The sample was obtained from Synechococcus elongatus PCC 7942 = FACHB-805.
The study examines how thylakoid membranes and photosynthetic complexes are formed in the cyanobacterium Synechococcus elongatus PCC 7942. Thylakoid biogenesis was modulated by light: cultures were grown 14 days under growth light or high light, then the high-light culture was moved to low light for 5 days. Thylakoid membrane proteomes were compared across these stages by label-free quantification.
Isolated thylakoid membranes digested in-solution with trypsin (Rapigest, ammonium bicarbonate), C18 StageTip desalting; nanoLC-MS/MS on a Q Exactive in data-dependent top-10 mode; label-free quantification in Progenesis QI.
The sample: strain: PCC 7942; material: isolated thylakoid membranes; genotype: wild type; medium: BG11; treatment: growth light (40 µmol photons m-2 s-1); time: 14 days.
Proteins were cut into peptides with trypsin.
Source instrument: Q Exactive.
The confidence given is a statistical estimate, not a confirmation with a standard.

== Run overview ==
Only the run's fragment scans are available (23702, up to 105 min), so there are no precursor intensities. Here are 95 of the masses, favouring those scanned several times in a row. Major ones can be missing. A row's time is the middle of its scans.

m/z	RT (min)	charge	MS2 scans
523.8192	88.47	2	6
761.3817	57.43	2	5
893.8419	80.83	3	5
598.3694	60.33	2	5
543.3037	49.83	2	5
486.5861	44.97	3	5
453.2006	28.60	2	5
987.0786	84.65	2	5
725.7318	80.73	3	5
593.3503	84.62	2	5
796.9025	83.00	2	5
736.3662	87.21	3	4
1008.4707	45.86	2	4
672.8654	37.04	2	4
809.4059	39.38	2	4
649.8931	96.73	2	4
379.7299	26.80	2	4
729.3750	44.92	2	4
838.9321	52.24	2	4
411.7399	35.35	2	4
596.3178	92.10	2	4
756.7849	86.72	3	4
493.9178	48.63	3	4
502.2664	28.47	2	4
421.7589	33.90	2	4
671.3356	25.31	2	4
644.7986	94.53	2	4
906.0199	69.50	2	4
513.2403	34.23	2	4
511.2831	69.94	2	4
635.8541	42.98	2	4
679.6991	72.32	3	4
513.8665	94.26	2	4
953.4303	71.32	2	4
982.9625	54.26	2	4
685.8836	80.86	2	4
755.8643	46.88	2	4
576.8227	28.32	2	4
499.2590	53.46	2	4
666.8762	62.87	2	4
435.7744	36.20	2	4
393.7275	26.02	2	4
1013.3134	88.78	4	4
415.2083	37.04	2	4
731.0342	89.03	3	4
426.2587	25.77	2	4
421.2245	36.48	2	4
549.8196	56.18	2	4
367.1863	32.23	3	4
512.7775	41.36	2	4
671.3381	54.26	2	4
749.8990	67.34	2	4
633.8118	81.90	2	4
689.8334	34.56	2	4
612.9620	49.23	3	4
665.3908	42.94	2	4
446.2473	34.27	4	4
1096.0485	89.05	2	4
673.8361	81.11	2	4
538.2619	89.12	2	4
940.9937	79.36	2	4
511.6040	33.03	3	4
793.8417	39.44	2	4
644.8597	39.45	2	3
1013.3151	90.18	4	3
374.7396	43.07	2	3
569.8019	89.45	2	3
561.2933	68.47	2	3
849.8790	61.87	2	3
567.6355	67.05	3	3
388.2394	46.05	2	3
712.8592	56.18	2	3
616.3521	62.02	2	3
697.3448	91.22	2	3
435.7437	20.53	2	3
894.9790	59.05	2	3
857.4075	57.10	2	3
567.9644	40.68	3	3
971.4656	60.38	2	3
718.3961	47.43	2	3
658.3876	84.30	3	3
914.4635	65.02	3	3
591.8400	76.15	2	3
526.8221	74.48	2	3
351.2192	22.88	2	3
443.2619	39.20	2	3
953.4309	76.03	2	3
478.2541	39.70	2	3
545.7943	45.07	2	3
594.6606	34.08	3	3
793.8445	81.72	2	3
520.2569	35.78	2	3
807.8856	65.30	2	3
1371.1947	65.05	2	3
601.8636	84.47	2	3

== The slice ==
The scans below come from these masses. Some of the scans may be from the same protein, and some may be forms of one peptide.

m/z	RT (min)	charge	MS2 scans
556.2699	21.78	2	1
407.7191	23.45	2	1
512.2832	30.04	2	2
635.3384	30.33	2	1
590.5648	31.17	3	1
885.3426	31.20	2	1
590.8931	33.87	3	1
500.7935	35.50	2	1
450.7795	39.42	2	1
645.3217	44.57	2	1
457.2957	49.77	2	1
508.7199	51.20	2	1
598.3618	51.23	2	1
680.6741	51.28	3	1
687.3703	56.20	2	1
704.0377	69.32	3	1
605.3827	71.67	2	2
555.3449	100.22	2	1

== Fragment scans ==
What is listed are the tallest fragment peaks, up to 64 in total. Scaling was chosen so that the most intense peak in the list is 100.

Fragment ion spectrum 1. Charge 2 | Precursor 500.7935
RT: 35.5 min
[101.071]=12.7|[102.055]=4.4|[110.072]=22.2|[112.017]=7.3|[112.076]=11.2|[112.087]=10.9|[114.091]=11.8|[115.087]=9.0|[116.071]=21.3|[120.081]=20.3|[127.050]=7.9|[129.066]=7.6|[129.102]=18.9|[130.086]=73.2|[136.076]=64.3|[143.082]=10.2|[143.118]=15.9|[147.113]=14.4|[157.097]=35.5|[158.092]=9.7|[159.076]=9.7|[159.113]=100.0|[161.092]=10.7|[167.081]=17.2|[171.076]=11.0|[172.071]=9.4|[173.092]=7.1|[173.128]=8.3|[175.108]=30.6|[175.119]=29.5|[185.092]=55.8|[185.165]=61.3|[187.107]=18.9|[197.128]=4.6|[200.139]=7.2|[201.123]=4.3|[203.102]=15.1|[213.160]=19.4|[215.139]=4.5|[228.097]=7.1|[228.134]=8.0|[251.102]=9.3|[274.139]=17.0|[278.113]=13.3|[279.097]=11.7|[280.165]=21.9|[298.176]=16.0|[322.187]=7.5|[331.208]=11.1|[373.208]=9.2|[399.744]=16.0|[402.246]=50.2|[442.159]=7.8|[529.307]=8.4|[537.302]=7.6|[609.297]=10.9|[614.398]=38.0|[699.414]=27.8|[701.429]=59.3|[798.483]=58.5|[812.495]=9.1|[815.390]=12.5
Peptide candidates:
1. TTPSIVAVGR, 99%
Fragment matches: y1 (175.119), y3 (331.208), y4 (402.246), y6 (614.398), y7 (701.429), y8 (798.483), y8^2+ (399.744), b2 (203.102), y1-NH3 (158.092), b2-H2O (185.092), a2 (175.108), internal AVG (228.134), internal PSI-H2O (280.165), internal PSI (298.176), R-NH3 immonium (112.087)

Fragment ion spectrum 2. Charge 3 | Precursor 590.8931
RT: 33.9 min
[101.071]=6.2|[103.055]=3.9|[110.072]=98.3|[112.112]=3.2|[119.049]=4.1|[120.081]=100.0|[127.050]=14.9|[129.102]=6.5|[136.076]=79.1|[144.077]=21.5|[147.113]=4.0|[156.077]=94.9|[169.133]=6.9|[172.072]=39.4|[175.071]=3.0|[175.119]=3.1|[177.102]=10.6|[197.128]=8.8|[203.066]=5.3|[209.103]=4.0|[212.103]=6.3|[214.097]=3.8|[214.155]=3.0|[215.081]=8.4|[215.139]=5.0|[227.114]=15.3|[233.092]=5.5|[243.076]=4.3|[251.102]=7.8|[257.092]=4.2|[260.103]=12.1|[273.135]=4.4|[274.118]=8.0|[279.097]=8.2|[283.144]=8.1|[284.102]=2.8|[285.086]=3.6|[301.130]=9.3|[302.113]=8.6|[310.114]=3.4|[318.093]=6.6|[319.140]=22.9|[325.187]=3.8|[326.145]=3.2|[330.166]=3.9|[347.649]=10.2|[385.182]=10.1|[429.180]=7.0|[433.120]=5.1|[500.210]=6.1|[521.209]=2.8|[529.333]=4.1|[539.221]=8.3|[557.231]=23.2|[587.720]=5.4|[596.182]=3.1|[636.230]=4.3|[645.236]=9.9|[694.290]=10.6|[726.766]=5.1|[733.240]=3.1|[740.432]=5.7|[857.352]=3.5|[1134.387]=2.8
Peptide candidates:
1. NGFYDSDDYHGN[Deamidated]GTAH, 99%
Fragment matches: y1 (156.077), y2 (227.114), y4 (385.182), y5 (500.210), y6 (557.231), y7 (694.290), y7^2+ (347.649), y8 (857.352), y8^2+ (429.180), y11^2+ (587.720), y12^2+ (645.236), y13^2+ (726.766), b2 (172.072), b3 (319.140), b11^2+ (636.230), y2-H2O (209.103), y6-H2O (539.221), b3-H2O (301.130), b3-NH3 (302.113), a2 (144.077), internal DS-CO (175.071), internal DS (203.066), internal YD-CO (251.102), internal YD (279.097), internal HGN[Deamidated] (310.114), internal DSD (318.093), internal DSDD (433.120), H immonium (110.072), F immonium (120.081), Y immonium (136.076)

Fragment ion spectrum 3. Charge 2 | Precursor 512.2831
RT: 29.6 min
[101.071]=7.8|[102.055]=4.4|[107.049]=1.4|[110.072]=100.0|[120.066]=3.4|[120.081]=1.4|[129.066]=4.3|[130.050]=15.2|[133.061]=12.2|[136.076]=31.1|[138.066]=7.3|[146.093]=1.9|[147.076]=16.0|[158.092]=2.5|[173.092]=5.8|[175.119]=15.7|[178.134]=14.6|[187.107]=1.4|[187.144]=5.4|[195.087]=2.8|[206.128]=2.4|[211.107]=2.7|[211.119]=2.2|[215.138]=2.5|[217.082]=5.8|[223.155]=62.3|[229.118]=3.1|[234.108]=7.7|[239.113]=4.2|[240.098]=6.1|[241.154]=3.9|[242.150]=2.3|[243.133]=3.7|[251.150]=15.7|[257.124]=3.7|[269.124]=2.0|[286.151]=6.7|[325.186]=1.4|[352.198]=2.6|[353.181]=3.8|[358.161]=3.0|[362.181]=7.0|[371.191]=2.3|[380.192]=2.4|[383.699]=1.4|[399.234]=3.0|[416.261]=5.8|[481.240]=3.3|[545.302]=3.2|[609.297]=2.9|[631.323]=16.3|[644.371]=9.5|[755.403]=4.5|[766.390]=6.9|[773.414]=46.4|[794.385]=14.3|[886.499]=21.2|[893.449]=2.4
Peptide candidates:
1. HIEVELQR, 99%
Fragment matches: y1 (175.119), y3 (416.261), y4 (545.302), y5 (644.371), y6 (773.414), y7 (886.499), b2 (251.150), b3 (380.192), y1-NH3 (158.092), y2-NH3 (286.151), y3-NH3 (399.234), y6-H2O (755.403), b3-H2O (362.181), a2 (223.155), a3 (352.198), internal EV-H2O (211.107), internal IE-CO (215.138), internal EV (229.118), internal LQ (242.150), internal IE (243.133), internal ELQ-H2O (353.181), internal EVE (358.161), internal ELQ (371.191), Q immonium (101.071), E immonium (102.055), H immonium (110.072)

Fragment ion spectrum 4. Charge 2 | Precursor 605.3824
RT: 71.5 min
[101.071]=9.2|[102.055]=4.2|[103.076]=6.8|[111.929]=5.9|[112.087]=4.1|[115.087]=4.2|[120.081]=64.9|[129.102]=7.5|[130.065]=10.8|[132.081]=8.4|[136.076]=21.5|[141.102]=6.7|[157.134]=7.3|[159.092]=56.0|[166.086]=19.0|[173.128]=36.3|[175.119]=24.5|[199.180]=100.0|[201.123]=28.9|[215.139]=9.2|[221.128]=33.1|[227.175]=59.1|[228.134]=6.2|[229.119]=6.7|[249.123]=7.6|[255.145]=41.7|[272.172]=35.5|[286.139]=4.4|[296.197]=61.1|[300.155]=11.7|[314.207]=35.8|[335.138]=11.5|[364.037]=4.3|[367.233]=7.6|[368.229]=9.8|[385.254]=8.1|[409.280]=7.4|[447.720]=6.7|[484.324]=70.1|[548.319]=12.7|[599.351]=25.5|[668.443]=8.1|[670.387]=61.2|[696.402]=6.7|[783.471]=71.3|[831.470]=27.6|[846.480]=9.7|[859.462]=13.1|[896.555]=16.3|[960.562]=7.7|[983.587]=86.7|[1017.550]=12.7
Peptide candidates:
1. LLSILADVLPR, 99%
Fragment matches: y1 (175.119), y2 (272.172), y3 (385.254), y4 (484.324), y5 (599.351), y6 (670.387), y7 (783.471), y8 (896.555), y9 (983.587), b2 (227.175), b3 (314.207), y2-NH3 (255.145), y3-NH3 (368.229), b3-H2O (296.197), b4-H2O (409.280), a2 (199.180), internal LS-CO (173.128), internal LS (201.123), internal ADV (286.139), internal LAD (300.155), R-NH3 immonium (112.087)

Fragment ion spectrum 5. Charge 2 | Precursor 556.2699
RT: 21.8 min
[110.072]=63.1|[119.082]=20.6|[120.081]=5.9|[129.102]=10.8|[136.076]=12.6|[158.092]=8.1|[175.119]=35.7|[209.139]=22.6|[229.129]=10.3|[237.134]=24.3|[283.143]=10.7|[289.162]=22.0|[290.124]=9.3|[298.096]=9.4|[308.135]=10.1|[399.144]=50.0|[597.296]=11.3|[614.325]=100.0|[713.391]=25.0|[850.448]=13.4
Peptide candidates:
1. TC[Carbamidomethyl]HVPVENR, 99%
Fragment matches: y1 (175.119), y2 (289.162), y5 (614.325), y6 (713.391), y7 (850.448), b3 (399.144), y1-NH3 (158.092), y5-NH3 (597.296), internal HV-CO (209.139), internal HV (237.134), internal C[Carbamidomethyl]H (298.096), H immonium (110.072)

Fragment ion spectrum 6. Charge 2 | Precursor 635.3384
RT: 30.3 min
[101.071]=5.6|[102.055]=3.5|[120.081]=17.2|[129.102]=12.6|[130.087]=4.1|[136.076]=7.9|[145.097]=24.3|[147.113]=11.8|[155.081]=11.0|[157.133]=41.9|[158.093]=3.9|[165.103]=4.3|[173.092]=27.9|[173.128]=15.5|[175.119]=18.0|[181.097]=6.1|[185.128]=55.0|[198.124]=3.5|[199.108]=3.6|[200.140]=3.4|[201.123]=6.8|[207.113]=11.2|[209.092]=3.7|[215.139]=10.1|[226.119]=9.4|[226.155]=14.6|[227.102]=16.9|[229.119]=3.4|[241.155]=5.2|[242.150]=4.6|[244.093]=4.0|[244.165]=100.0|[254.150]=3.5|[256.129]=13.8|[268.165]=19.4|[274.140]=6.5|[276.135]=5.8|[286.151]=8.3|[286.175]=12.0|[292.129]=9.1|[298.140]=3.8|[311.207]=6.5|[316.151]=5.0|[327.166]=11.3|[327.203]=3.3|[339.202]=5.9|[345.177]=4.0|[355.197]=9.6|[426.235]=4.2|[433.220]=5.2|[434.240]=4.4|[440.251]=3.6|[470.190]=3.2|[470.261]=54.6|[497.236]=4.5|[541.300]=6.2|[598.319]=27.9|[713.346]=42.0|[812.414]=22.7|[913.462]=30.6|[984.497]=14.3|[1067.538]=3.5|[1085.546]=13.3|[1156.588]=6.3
Peptide candidates:
1. IATATVDGAPEPK, 99%
Fragment matches: y1 (147.113), y2 (244.165), y4 (470.261), y5 (541.300), y6 (598.319), y7 (713.346), y8 (812.414), y9 (913.462), y10 (984.497), y11 (1085.546), y12 (1156.588), b2 (185.128), b3 (286.175), y1-H2O (129.102), y1-NH3 (130.087), y2-H2O (226.155), y3-H2O (355.197), y11-H2O (1067.538), b3-H2O (268.165), b4-H2O (339.202), b5-H2O (440.251), a2 (157.133), internal AT-CO (145.097), internal AT-H2O (155.081), internal AT (173.092), internal TV-CO (173.128), internal PE-CO (199.108), internal TV (201.123), internal PE-H2O (209.092), internal GAP (226.119), internal PE (227.102), internal DGA (244.093), internal TAT-H2O (256.129), internal TAT (274.140), internal APE (298.140), internal TVD (316.151), internal ATAT (345.177), E immonium (102.055)

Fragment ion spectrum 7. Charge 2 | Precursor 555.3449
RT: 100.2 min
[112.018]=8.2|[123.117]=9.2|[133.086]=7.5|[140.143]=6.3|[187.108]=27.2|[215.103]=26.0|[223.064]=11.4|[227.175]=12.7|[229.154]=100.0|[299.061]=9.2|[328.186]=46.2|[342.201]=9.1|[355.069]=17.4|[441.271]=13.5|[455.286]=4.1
Peptide candidates:
1. DVLLLDVIPL, 85%
Fragment matches: y2 (229.154), b2 (215.103), b3 (328.186), b4 (441.271), a2 (187.108), internal LL (227.175), internal LLD (342.201), internal LLLD (455.286)

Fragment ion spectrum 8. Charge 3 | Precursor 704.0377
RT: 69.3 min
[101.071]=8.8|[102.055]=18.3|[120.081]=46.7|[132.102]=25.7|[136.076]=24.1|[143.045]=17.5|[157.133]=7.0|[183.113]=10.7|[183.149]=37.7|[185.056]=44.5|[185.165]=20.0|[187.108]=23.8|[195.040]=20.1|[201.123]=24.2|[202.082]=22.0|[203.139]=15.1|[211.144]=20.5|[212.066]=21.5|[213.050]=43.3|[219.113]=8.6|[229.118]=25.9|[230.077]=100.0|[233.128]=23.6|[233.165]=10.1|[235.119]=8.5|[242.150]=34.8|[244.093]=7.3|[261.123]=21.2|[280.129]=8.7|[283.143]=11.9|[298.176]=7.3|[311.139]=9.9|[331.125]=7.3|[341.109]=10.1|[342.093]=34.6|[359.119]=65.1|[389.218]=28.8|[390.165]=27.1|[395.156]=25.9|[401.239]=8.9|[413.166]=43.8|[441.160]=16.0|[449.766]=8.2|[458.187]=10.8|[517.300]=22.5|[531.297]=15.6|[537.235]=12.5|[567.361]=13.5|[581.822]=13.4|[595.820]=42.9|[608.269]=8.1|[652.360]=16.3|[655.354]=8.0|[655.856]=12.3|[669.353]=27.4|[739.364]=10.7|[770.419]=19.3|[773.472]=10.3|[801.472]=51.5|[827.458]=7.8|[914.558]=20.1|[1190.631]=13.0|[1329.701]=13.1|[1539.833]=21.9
Peptide candidates: not identified

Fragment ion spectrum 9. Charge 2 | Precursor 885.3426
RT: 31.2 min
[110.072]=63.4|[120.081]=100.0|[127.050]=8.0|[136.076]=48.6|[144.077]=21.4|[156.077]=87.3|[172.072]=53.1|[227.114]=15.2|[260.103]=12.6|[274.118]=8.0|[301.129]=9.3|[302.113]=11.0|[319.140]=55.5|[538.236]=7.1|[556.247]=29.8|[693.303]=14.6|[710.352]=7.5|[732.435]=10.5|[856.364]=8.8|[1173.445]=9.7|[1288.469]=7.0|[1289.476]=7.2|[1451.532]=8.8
Against scan 2, this peptide measures about 0.99 Da lighter. Shared peaks include that scan's b2, b3, y1 and y2. Moved by the same mass: scan 2's y6 to 556.247, y7 to 693.303, y8 to 856.364.
Peptide candidates:
1. NGFYDSDDYHGNGTAH, 99%
Fragment matches: y1 (156.077), y2 (227.114), y6 (556.247), y7 (693.303), y8 (856.364), y11 (1173.445), y12 (1288.469), y13 (1451.532), b2 (172.072), b3 (319.140), y6-H2O (538.236), b3-H2O (301.129), b3-NH3 (302.113), a2 (144.077), H immonium (110.072), F immonium (120.081), Y immonium (136.076), y12 iso1 (1289.476)

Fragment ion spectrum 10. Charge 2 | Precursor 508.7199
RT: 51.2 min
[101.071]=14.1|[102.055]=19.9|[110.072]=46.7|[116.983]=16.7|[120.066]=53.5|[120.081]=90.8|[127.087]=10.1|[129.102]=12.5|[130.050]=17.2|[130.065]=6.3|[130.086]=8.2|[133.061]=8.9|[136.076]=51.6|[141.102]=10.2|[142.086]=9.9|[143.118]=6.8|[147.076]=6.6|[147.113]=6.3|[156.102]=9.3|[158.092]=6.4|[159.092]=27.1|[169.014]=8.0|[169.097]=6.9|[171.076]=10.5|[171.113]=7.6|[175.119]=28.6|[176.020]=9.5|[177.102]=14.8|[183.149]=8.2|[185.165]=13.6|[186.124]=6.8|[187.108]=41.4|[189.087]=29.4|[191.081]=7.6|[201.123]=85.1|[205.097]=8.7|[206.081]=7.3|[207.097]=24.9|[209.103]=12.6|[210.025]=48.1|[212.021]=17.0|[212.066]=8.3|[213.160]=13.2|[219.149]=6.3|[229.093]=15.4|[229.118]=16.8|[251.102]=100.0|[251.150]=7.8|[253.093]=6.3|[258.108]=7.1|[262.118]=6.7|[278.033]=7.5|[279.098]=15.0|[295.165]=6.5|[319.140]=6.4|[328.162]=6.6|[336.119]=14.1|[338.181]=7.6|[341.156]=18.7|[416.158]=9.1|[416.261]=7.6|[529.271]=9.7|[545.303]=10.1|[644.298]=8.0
Peptide candidates: unassigned

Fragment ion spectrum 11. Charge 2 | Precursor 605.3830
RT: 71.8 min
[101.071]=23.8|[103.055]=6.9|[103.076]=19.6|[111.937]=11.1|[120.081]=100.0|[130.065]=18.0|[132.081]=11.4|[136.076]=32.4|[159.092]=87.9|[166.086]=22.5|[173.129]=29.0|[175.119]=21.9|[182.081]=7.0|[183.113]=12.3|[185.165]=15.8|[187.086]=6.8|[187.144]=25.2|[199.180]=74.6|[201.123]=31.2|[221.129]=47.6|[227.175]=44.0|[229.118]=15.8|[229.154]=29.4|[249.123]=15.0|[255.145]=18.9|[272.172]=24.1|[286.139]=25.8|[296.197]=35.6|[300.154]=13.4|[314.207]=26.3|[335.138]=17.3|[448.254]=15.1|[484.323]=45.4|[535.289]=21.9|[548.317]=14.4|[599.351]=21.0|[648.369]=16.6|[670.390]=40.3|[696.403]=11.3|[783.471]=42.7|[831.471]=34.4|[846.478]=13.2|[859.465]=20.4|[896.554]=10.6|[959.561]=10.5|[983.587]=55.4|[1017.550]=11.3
Same precursor as scan 4 and at about the same time. Shared peaks include scan 4's y1, y2, y4, y5, y6, y7, y8 and y9.
Peptide candidates:
1. LLSILADVLPR, 99%
Fragment matches: y1 (175.119), y2 (272.172), y4 (484.323), y5 (599.351), y6 (670.390), y7 (783.471), y8 (896.554), y9 (983.587), b2 (227.175), b3 (314.207), y2-NH3 (255.145), b3-H2O (296.197), a2 (199.180), internal ADV (286.139), internal LAD (300.154)

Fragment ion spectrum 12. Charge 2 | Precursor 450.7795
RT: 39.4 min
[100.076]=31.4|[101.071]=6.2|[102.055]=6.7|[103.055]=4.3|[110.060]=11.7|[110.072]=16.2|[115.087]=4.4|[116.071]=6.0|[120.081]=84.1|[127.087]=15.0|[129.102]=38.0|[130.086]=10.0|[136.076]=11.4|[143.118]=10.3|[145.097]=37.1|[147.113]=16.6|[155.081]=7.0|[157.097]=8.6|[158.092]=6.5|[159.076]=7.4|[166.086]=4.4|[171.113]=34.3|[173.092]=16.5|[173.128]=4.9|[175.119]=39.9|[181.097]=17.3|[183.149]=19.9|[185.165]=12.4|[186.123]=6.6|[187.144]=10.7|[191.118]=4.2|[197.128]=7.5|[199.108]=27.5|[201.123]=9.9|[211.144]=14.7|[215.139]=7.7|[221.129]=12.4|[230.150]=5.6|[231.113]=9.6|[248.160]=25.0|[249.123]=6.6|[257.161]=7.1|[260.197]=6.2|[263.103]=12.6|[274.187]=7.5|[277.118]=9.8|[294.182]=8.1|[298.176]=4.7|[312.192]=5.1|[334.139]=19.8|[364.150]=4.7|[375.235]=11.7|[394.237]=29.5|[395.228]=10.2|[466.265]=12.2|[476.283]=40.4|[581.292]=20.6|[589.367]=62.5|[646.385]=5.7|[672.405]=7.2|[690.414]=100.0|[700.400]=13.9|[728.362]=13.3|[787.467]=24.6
Peptide candidates:
1. LPTLTTVR, 99%
Fragment matches: y1 (175.119), y2 (274.187), y3 (375.235), y4 (476.283), y5 (589.367), y6 (690.414), y7 (787.467), y7^2+ (394.237), b2 (211.144), b3 (312.192), y1-NH3 (158.092), y2-NH3 (257.161), y6-H2O (672.405), b3-H2O (294.182), a2 (183.149)

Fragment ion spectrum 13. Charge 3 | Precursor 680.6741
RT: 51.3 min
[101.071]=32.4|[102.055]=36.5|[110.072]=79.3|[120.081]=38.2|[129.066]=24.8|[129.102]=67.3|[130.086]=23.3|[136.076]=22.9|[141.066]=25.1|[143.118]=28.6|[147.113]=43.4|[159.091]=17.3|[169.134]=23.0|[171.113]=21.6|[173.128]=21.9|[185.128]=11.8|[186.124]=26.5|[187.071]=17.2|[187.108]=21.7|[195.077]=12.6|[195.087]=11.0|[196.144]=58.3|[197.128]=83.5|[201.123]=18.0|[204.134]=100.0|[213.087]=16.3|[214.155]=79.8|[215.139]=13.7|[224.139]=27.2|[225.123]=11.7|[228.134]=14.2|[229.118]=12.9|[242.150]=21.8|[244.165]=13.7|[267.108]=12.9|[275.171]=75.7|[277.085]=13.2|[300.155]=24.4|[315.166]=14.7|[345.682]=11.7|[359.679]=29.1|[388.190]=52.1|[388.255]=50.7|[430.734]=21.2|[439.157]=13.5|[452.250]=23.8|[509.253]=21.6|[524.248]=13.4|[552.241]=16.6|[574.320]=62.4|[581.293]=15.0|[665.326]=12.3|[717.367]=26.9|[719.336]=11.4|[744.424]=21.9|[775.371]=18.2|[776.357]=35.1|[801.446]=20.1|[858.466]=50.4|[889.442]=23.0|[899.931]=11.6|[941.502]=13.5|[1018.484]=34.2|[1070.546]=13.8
Peptide candidates:
1. QLLDEHGIEM[Oxidation]GGGLGELAGK, 90%
Fragment matches: y1 (147.113), y2 (204.134), y3 (275.171), y4 (388.255), y6 (574.320), y8 (744.424), y9 (801.446), y10 (858.466), y18^2+ (899.931), b2 (242.150), y1-H2O (129.102), y1-NH3 (130.086), y2-H2O (186.124), y2-NH3 (187.108), y11-CH4SO (941.502), y12-CH4SO (1070.546), b2-H2O (224.139), b2-NH3 (225.123), b4-H2O (452.250), b5-H2O (581.293), b6-NH3 (719.336), b6-H2O^2+ (359.679), b7-H2O (775.371), b7-NH3 (776.357), b7-H2O^2+ (388.190), b8-NH3 (889.442), b9-NH3 (1018.484), b9-H2O^2+ (509.253), a1 (101.071), a2 (214.155), internal AG (129.066), internal GI-CO (143.118), internal GI (171.113), internal LA (185.128), internal GE (187.071), internal HG (195.087), internal LD-CO (201.123), internal GGL (228.134), internal LD (229.118), internal EH (267.108), internal EM[Oxidation] (277.085), internal GIE (300.155), internal DEHG (439.157), E immonium (102.055), H immonium (110.072)

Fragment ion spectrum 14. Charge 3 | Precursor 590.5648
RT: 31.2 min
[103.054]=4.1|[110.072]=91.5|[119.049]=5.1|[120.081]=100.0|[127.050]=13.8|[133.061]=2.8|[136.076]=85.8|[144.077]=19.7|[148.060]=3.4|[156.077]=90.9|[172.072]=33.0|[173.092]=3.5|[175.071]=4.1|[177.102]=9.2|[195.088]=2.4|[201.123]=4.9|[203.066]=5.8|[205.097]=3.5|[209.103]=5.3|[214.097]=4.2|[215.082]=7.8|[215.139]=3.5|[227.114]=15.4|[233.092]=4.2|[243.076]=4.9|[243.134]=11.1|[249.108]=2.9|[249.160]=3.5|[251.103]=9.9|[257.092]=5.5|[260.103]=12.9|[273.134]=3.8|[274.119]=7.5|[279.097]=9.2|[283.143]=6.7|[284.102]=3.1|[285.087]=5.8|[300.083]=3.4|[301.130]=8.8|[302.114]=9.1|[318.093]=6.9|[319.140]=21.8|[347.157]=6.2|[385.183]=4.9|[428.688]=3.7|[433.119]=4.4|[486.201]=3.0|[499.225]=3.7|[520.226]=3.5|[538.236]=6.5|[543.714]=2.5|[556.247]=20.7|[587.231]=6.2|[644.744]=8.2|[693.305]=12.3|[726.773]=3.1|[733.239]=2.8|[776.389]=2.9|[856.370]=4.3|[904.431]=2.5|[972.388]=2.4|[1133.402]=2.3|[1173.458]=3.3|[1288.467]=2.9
The same neutral mass as scan 9, in a different charge state and at about the same time. The peaks in common include that scan's b2, b3, y1, y2, y6, y7, y8 and y11.
Peptide candidates:
1. NGFYDSDDYHGNGTAH, 99%
Fragment matches: y1 (156.077), y2 (227.114), y4 (385.183), y5 (499.225), y6 (556.247), y7 (693.305), y7^2+ (347.157), y8 (856.370), y8^2+ (428.688), y9^2+ (486.201), y10^2+ (543.714), y11 (1173.458), y11^2+ (587.231), y12^2+ (644.744), b2 (172.072), b3 (319.140), y2-H2O (209.103), y6-H2O (538.236), b3-H2O (301.130), b3-NH3 (302.114), a2 (144.077), internal TA (173.092), internal DS-CO (175.071), internal GF-CO (177.102), internal HG (195.088), internal DS (203.066), internal GF (205.097), internal YD-CO (251.103), internal YD (279.097), internal DSD-H2O (300.083), internal DSD (318.093), internal DSDD (433.119), H immonium (110.072), F immonium (120.081), Y immonium (136.076)

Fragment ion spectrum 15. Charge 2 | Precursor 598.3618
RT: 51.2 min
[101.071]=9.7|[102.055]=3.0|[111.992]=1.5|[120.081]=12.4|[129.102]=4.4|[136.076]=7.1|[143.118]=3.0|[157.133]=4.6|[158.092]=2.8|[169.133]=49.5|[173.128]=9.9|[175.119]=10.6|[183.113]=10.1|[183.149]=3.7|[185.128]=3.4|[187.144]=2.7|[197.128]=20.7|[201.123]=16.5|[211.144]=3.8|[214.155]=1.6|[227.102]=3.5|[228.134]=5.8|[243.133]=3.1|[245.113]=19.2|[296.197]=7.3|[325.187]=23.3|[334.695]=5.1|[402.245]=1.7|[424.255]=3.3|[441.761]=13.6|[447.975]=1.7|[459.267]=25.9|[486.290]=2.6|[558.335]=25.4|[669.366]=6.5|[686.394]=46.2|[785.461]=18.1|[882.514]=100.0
Peptide candidates:
1. LSIPVQVGGGLR, 99%
Fragment matches: y1 (175.119), y4 (402.245), y5 (459.267), y6 (558.335), y7 (686.394), y8 (785.461), y9 (882.514), y9^2+ (441.761), b2 (201.123), y1-NH3 (158.092), y7-NH3 (669.366), b2-H2O (183.113), b3-H2O (296.197), a2 (173.128), internal PV-CO (169.133), internal IP-CO (183.149), internal PV (197.128), internal IP (211.144), internal VQ (228.134), internal PVQ (325.187), internal PVQV (424.255), Q immonium (101.071)

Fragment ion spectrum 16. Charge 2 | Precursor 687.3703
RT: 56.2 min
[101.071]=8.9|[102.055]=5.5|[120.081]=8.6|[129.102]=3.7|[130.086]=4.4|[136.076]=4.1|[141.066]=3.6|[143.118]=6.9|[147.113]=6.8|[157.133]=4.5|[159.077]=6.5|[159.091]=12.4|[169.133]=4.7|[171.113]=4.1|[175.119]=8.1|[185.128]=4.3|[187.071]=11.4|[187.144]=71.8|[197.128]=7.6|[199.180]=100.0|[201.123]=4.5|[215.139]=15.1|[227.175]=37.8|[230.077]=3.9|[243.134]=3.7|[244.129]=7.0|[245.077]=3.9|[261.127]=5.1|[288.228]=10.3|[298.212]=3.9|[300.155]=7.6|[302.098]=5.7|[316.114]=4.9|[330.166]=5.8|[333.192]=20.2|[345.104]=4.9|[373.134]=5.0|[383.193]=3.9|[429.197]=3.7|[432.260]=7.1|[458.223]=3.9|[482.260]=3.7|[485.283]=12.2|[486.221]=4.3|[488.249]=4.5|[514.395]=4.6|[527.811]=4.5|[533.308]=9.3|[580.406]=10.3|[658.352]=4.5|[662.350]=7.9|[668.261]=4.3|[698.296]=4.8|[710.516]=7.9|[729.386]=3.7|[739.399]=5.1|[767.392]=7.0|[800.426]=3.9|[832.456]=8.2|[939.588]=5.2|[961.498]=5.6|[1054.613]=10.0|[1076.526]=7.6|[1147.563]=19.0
Peptide candidates:
1. LIADEGIETVWK, 99%
Fragment matches: y1 (147.113), y2 (333.192), y3 (432.260), y4 (533.308), y5 (662.350), y7 (832.456), y8 (961.498), y9 (1076.526), y10 (1147.563), b2 (227.175), b3 (298.212), y1-H2O (129.102), y1-NH3 (130.086), a2 (199.180), internal GI-CO (143.118), internal IA-CO (157.133), internal AD-CO (159.077), internal GI (171.113), internal IA (185.128), internal AD (187.071), internal TV (201.123), internal IE-CO (215.139), internal IE (243.134), internal DE (245.077), internal IAD (300.155), internal DEG (302.098), internal ADE (316.114), internal ETV (330.166), internal ADEG (373.134), internal IADE (429.197), E immonium (102.055), W immonium (159.091)

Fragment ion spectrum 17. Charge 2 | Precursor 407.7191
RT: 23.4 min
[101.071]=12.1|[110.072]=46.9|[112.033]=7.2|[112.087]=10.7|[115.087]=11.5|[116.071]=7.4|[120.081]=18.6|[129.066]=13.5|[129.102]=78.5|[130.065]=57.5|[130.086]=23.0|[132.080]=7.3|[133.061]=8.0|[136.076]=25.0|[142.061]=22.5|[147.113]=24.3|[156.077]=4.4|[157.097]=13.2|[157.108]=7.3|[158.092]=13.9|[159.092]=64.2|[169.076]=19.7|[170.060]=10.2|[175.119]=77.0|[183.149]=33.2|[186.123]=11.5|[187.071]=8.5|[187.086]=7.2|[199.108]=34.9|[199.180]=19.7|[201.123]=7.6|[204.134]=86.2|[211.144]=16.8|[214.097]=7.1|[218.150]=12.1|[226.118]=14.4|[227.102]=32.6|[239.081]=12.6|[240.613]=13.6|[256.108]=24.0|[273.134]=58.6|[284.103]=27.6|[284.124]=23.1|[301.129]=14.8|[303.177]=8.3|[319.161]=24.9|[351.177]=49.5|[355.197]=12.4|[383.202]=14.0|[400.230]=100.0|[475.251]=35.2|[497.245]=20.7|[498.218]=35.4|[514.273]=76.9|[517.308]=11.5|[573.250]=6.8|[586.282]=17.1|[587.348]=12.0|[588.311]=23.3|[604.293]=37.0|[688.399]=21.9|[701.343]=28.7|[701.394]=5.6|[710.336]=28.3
Peptide candidates:
1. IPEGVDGK, 99%
Fragment matches: y1 (147.113), y2 (204.134), y3 (319.161), y5 (475.251), y6 (604.293), y7 (701.343), y7^2+ (351.177), b2 (211.144), y1-H2O (129.102), y1-NH3 (130.086), y2-H2O (186.123), y6-H2O (586.282), a2 (183.149), internal PEG (284.124), internal PEGVD (498.218)

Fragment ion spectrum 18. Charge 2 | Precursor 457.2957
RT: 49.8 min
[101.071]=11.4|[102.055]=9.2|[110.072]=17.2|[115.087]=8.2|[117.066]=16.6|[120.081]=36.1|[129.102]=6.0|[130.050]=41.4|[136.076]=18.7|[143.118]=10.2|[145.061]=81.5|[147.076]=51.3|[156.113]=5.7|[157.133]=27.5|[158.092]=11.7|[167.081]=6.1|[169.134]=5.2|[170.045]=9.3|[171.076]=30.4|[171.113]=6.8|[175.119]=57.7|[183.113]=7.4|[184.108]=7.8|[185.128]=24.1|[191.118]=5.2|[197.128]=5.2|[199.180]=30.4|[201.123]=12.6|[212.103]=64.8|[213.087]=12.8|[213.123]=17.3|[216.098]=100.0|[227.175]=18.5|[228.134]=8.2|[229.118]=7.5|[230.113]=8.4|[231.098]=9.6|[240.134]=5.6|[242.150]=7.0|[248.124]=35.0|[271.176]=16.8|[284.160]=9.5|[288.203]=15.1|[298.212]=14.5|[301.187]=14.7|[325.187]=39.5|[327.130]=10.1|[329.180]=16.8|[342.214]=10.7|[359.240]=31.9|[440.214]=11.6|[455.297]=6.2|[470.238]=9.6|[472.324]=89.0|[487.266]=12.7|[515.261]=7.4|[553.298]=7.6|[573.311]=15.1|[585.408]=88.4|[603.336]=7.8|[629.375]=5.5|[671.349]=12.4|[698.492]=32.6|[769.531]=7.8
Peptide candidates:
1. SGALILAIR, 99%
Fragment matches: y1 (175.119), y2 (288.203), y3 (359.240), y4 (472.324), y5 (585.408), y6 (698.492), y7 (769.531), b2 (145.061), b3 (216.098), b4 (329.180), y1-NH3 (158.092), y2-NH3 (271.176), y3-NH3 (342.214), y4-NH3 (455.297), a2 (117.066), a4 (301.187), internal AL-CO (157.133), internal AL (185.128), internal LI-CO (199.180), internal LI (227.175), internal GAL (242.150), internal ALI (298.212)

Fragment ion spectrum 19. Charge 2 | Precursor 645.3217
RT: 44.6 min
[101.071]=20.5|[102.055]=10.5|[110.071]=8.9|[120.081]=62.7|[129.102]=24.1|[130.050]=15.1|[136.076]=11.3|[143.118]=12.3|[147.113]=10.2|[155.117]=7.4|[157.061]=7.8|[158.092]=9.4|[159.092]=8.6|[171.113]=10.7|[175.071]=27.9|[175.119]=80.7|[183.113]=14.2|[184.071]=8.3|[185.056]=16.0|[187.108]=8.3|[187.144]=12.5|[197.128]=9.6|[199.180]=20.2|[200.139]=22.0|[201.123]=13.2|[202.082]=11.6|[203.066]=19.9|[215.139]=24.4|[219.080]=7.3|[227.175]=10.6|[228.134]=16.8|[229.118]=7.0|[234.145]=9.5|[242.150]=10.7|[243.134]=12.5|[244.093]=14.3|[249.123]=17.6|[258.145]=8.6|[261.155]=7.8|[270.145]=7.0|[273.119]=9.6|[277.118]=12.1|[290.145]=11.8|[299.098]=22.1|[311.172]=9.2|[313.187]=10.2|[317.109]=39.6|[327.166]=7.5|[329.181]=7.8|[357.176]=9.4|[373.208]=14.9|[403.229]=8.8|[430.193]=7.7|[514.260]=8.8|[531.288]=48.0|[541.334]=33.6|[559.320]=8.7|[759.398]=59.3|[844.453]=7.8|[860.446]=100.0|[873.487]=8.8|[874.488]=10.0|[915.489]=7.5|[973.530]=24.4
Peptide candidates:
1. DSNLTIDQIDR, 99%
Fragment matches: y1 (175.119), y2 (290.145), y3 (403.229), y4 (531.288), y6 (759.398), y7 (860.446), y8 (973.530), b2 (203.066), b3 (317.109), b4 (430.193), y1-NH3 (158.092), y2-NH3 (273.119), y4-NH3 (514.260), b2-H2O (185.056), b3-H2O (299.098), a2 (175.071), internal SN-H2O (184.071), internal LT-CO (187.144), internal LT-H2O (197.128), internal NL-CO (200.139), internal ID-CO (201.123), internal SN (202.082), internal LT (215.139), internal NL (228.134), internal ID (229.118), internal QI (242.150), internal DQ (244.093), internal NLT-H2O (311.172), internal NLT (329.181), internal IDQ (357.176), Q immonium (101.071)

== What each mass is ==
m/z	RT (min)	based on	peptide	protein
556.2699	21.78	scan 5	TC[Carbamidomethyl]HVPVENR	Alanine-glyoxylate aminotransferase (Q31L79)
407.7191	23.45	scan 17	IPEGVDGK	Alanine-glyoxylate aminotransferase (Q31L79)
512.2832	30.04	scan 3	HIEVELQR	dnaK1 (or a close relative)
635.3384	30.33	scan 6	IATATVDGAPEPK	dnaK1 (or a close relative)
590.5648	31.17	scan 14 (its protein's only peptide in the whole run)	NGFYDSDDYHGNGTAH	NADH dehydrogenase subunit NdhP (Q31QG9) (rests on one peptide)
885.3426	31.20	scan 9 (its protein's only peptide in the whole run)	NGFYDSDDYHGNGTAH	NADH dehydrogenase subunit NdhP (Q31QG9) (rests on one peptide)
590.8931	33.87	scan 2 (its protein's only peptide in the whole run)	NGFYDSDDYHGN[Deamidated]GTAH	NADH dehydrogenase subunit NdhP (Q31QG9) (rests on one peptide)
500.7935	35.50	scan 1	TTPSIVAVGR	dnaK1 (or a close relative)
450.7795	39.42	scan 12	LPTLTTVR	Alanine-glyoxylate aminotransferase (Q31L79)
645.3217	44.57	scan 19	DSNLTIDQIDR	dnaK1 (or a close relative)
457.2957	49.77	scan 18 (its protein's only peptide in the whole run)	SGALILAIR	Potassium channel protein (Q31QF4) (rests on one peptide)
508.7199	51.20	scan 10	no label	-
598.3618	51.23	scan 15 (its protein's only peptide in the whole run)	LSIPVQVGGGLR	hisA (rests on one peptide)
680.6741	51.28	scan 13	QLLDEHGIEM[Oxidation]GGGLGELAGK	Alanine-glyoxylate aminotransferase (Q31L79)
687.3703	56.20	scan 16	LIADEGIETVWK	Alanine-glyoxylate aminotransferase (Q31L79)
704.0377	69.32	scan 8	no label	-
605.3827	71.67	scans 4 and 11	LLSILADVLPR	Alanine-glyoxylate aminotransferase (Q31L79)
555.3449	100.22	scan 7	DVLLLDVIPL	dnaK1 (or a close relative)

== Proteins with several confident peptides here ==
- Scans 1, 3, 6, 7 and 19: 5 peptides of Chaperone protein dnaK1 (dnaK1, P50020). These scans cover residues 35-44, 280-300, 324-334 and 387-396 of its 655 residues. Each could also come from a close relative.
- Scans 4, 5, 11, 12, 13, 16 and 17: 6 peptides of Alanine-glyoxylate aminotransferase (Synpcc7942_2160, Q31L79). These scans cover residues 276-287, 306-330, 335-354 and 373-383 of its 384 residues.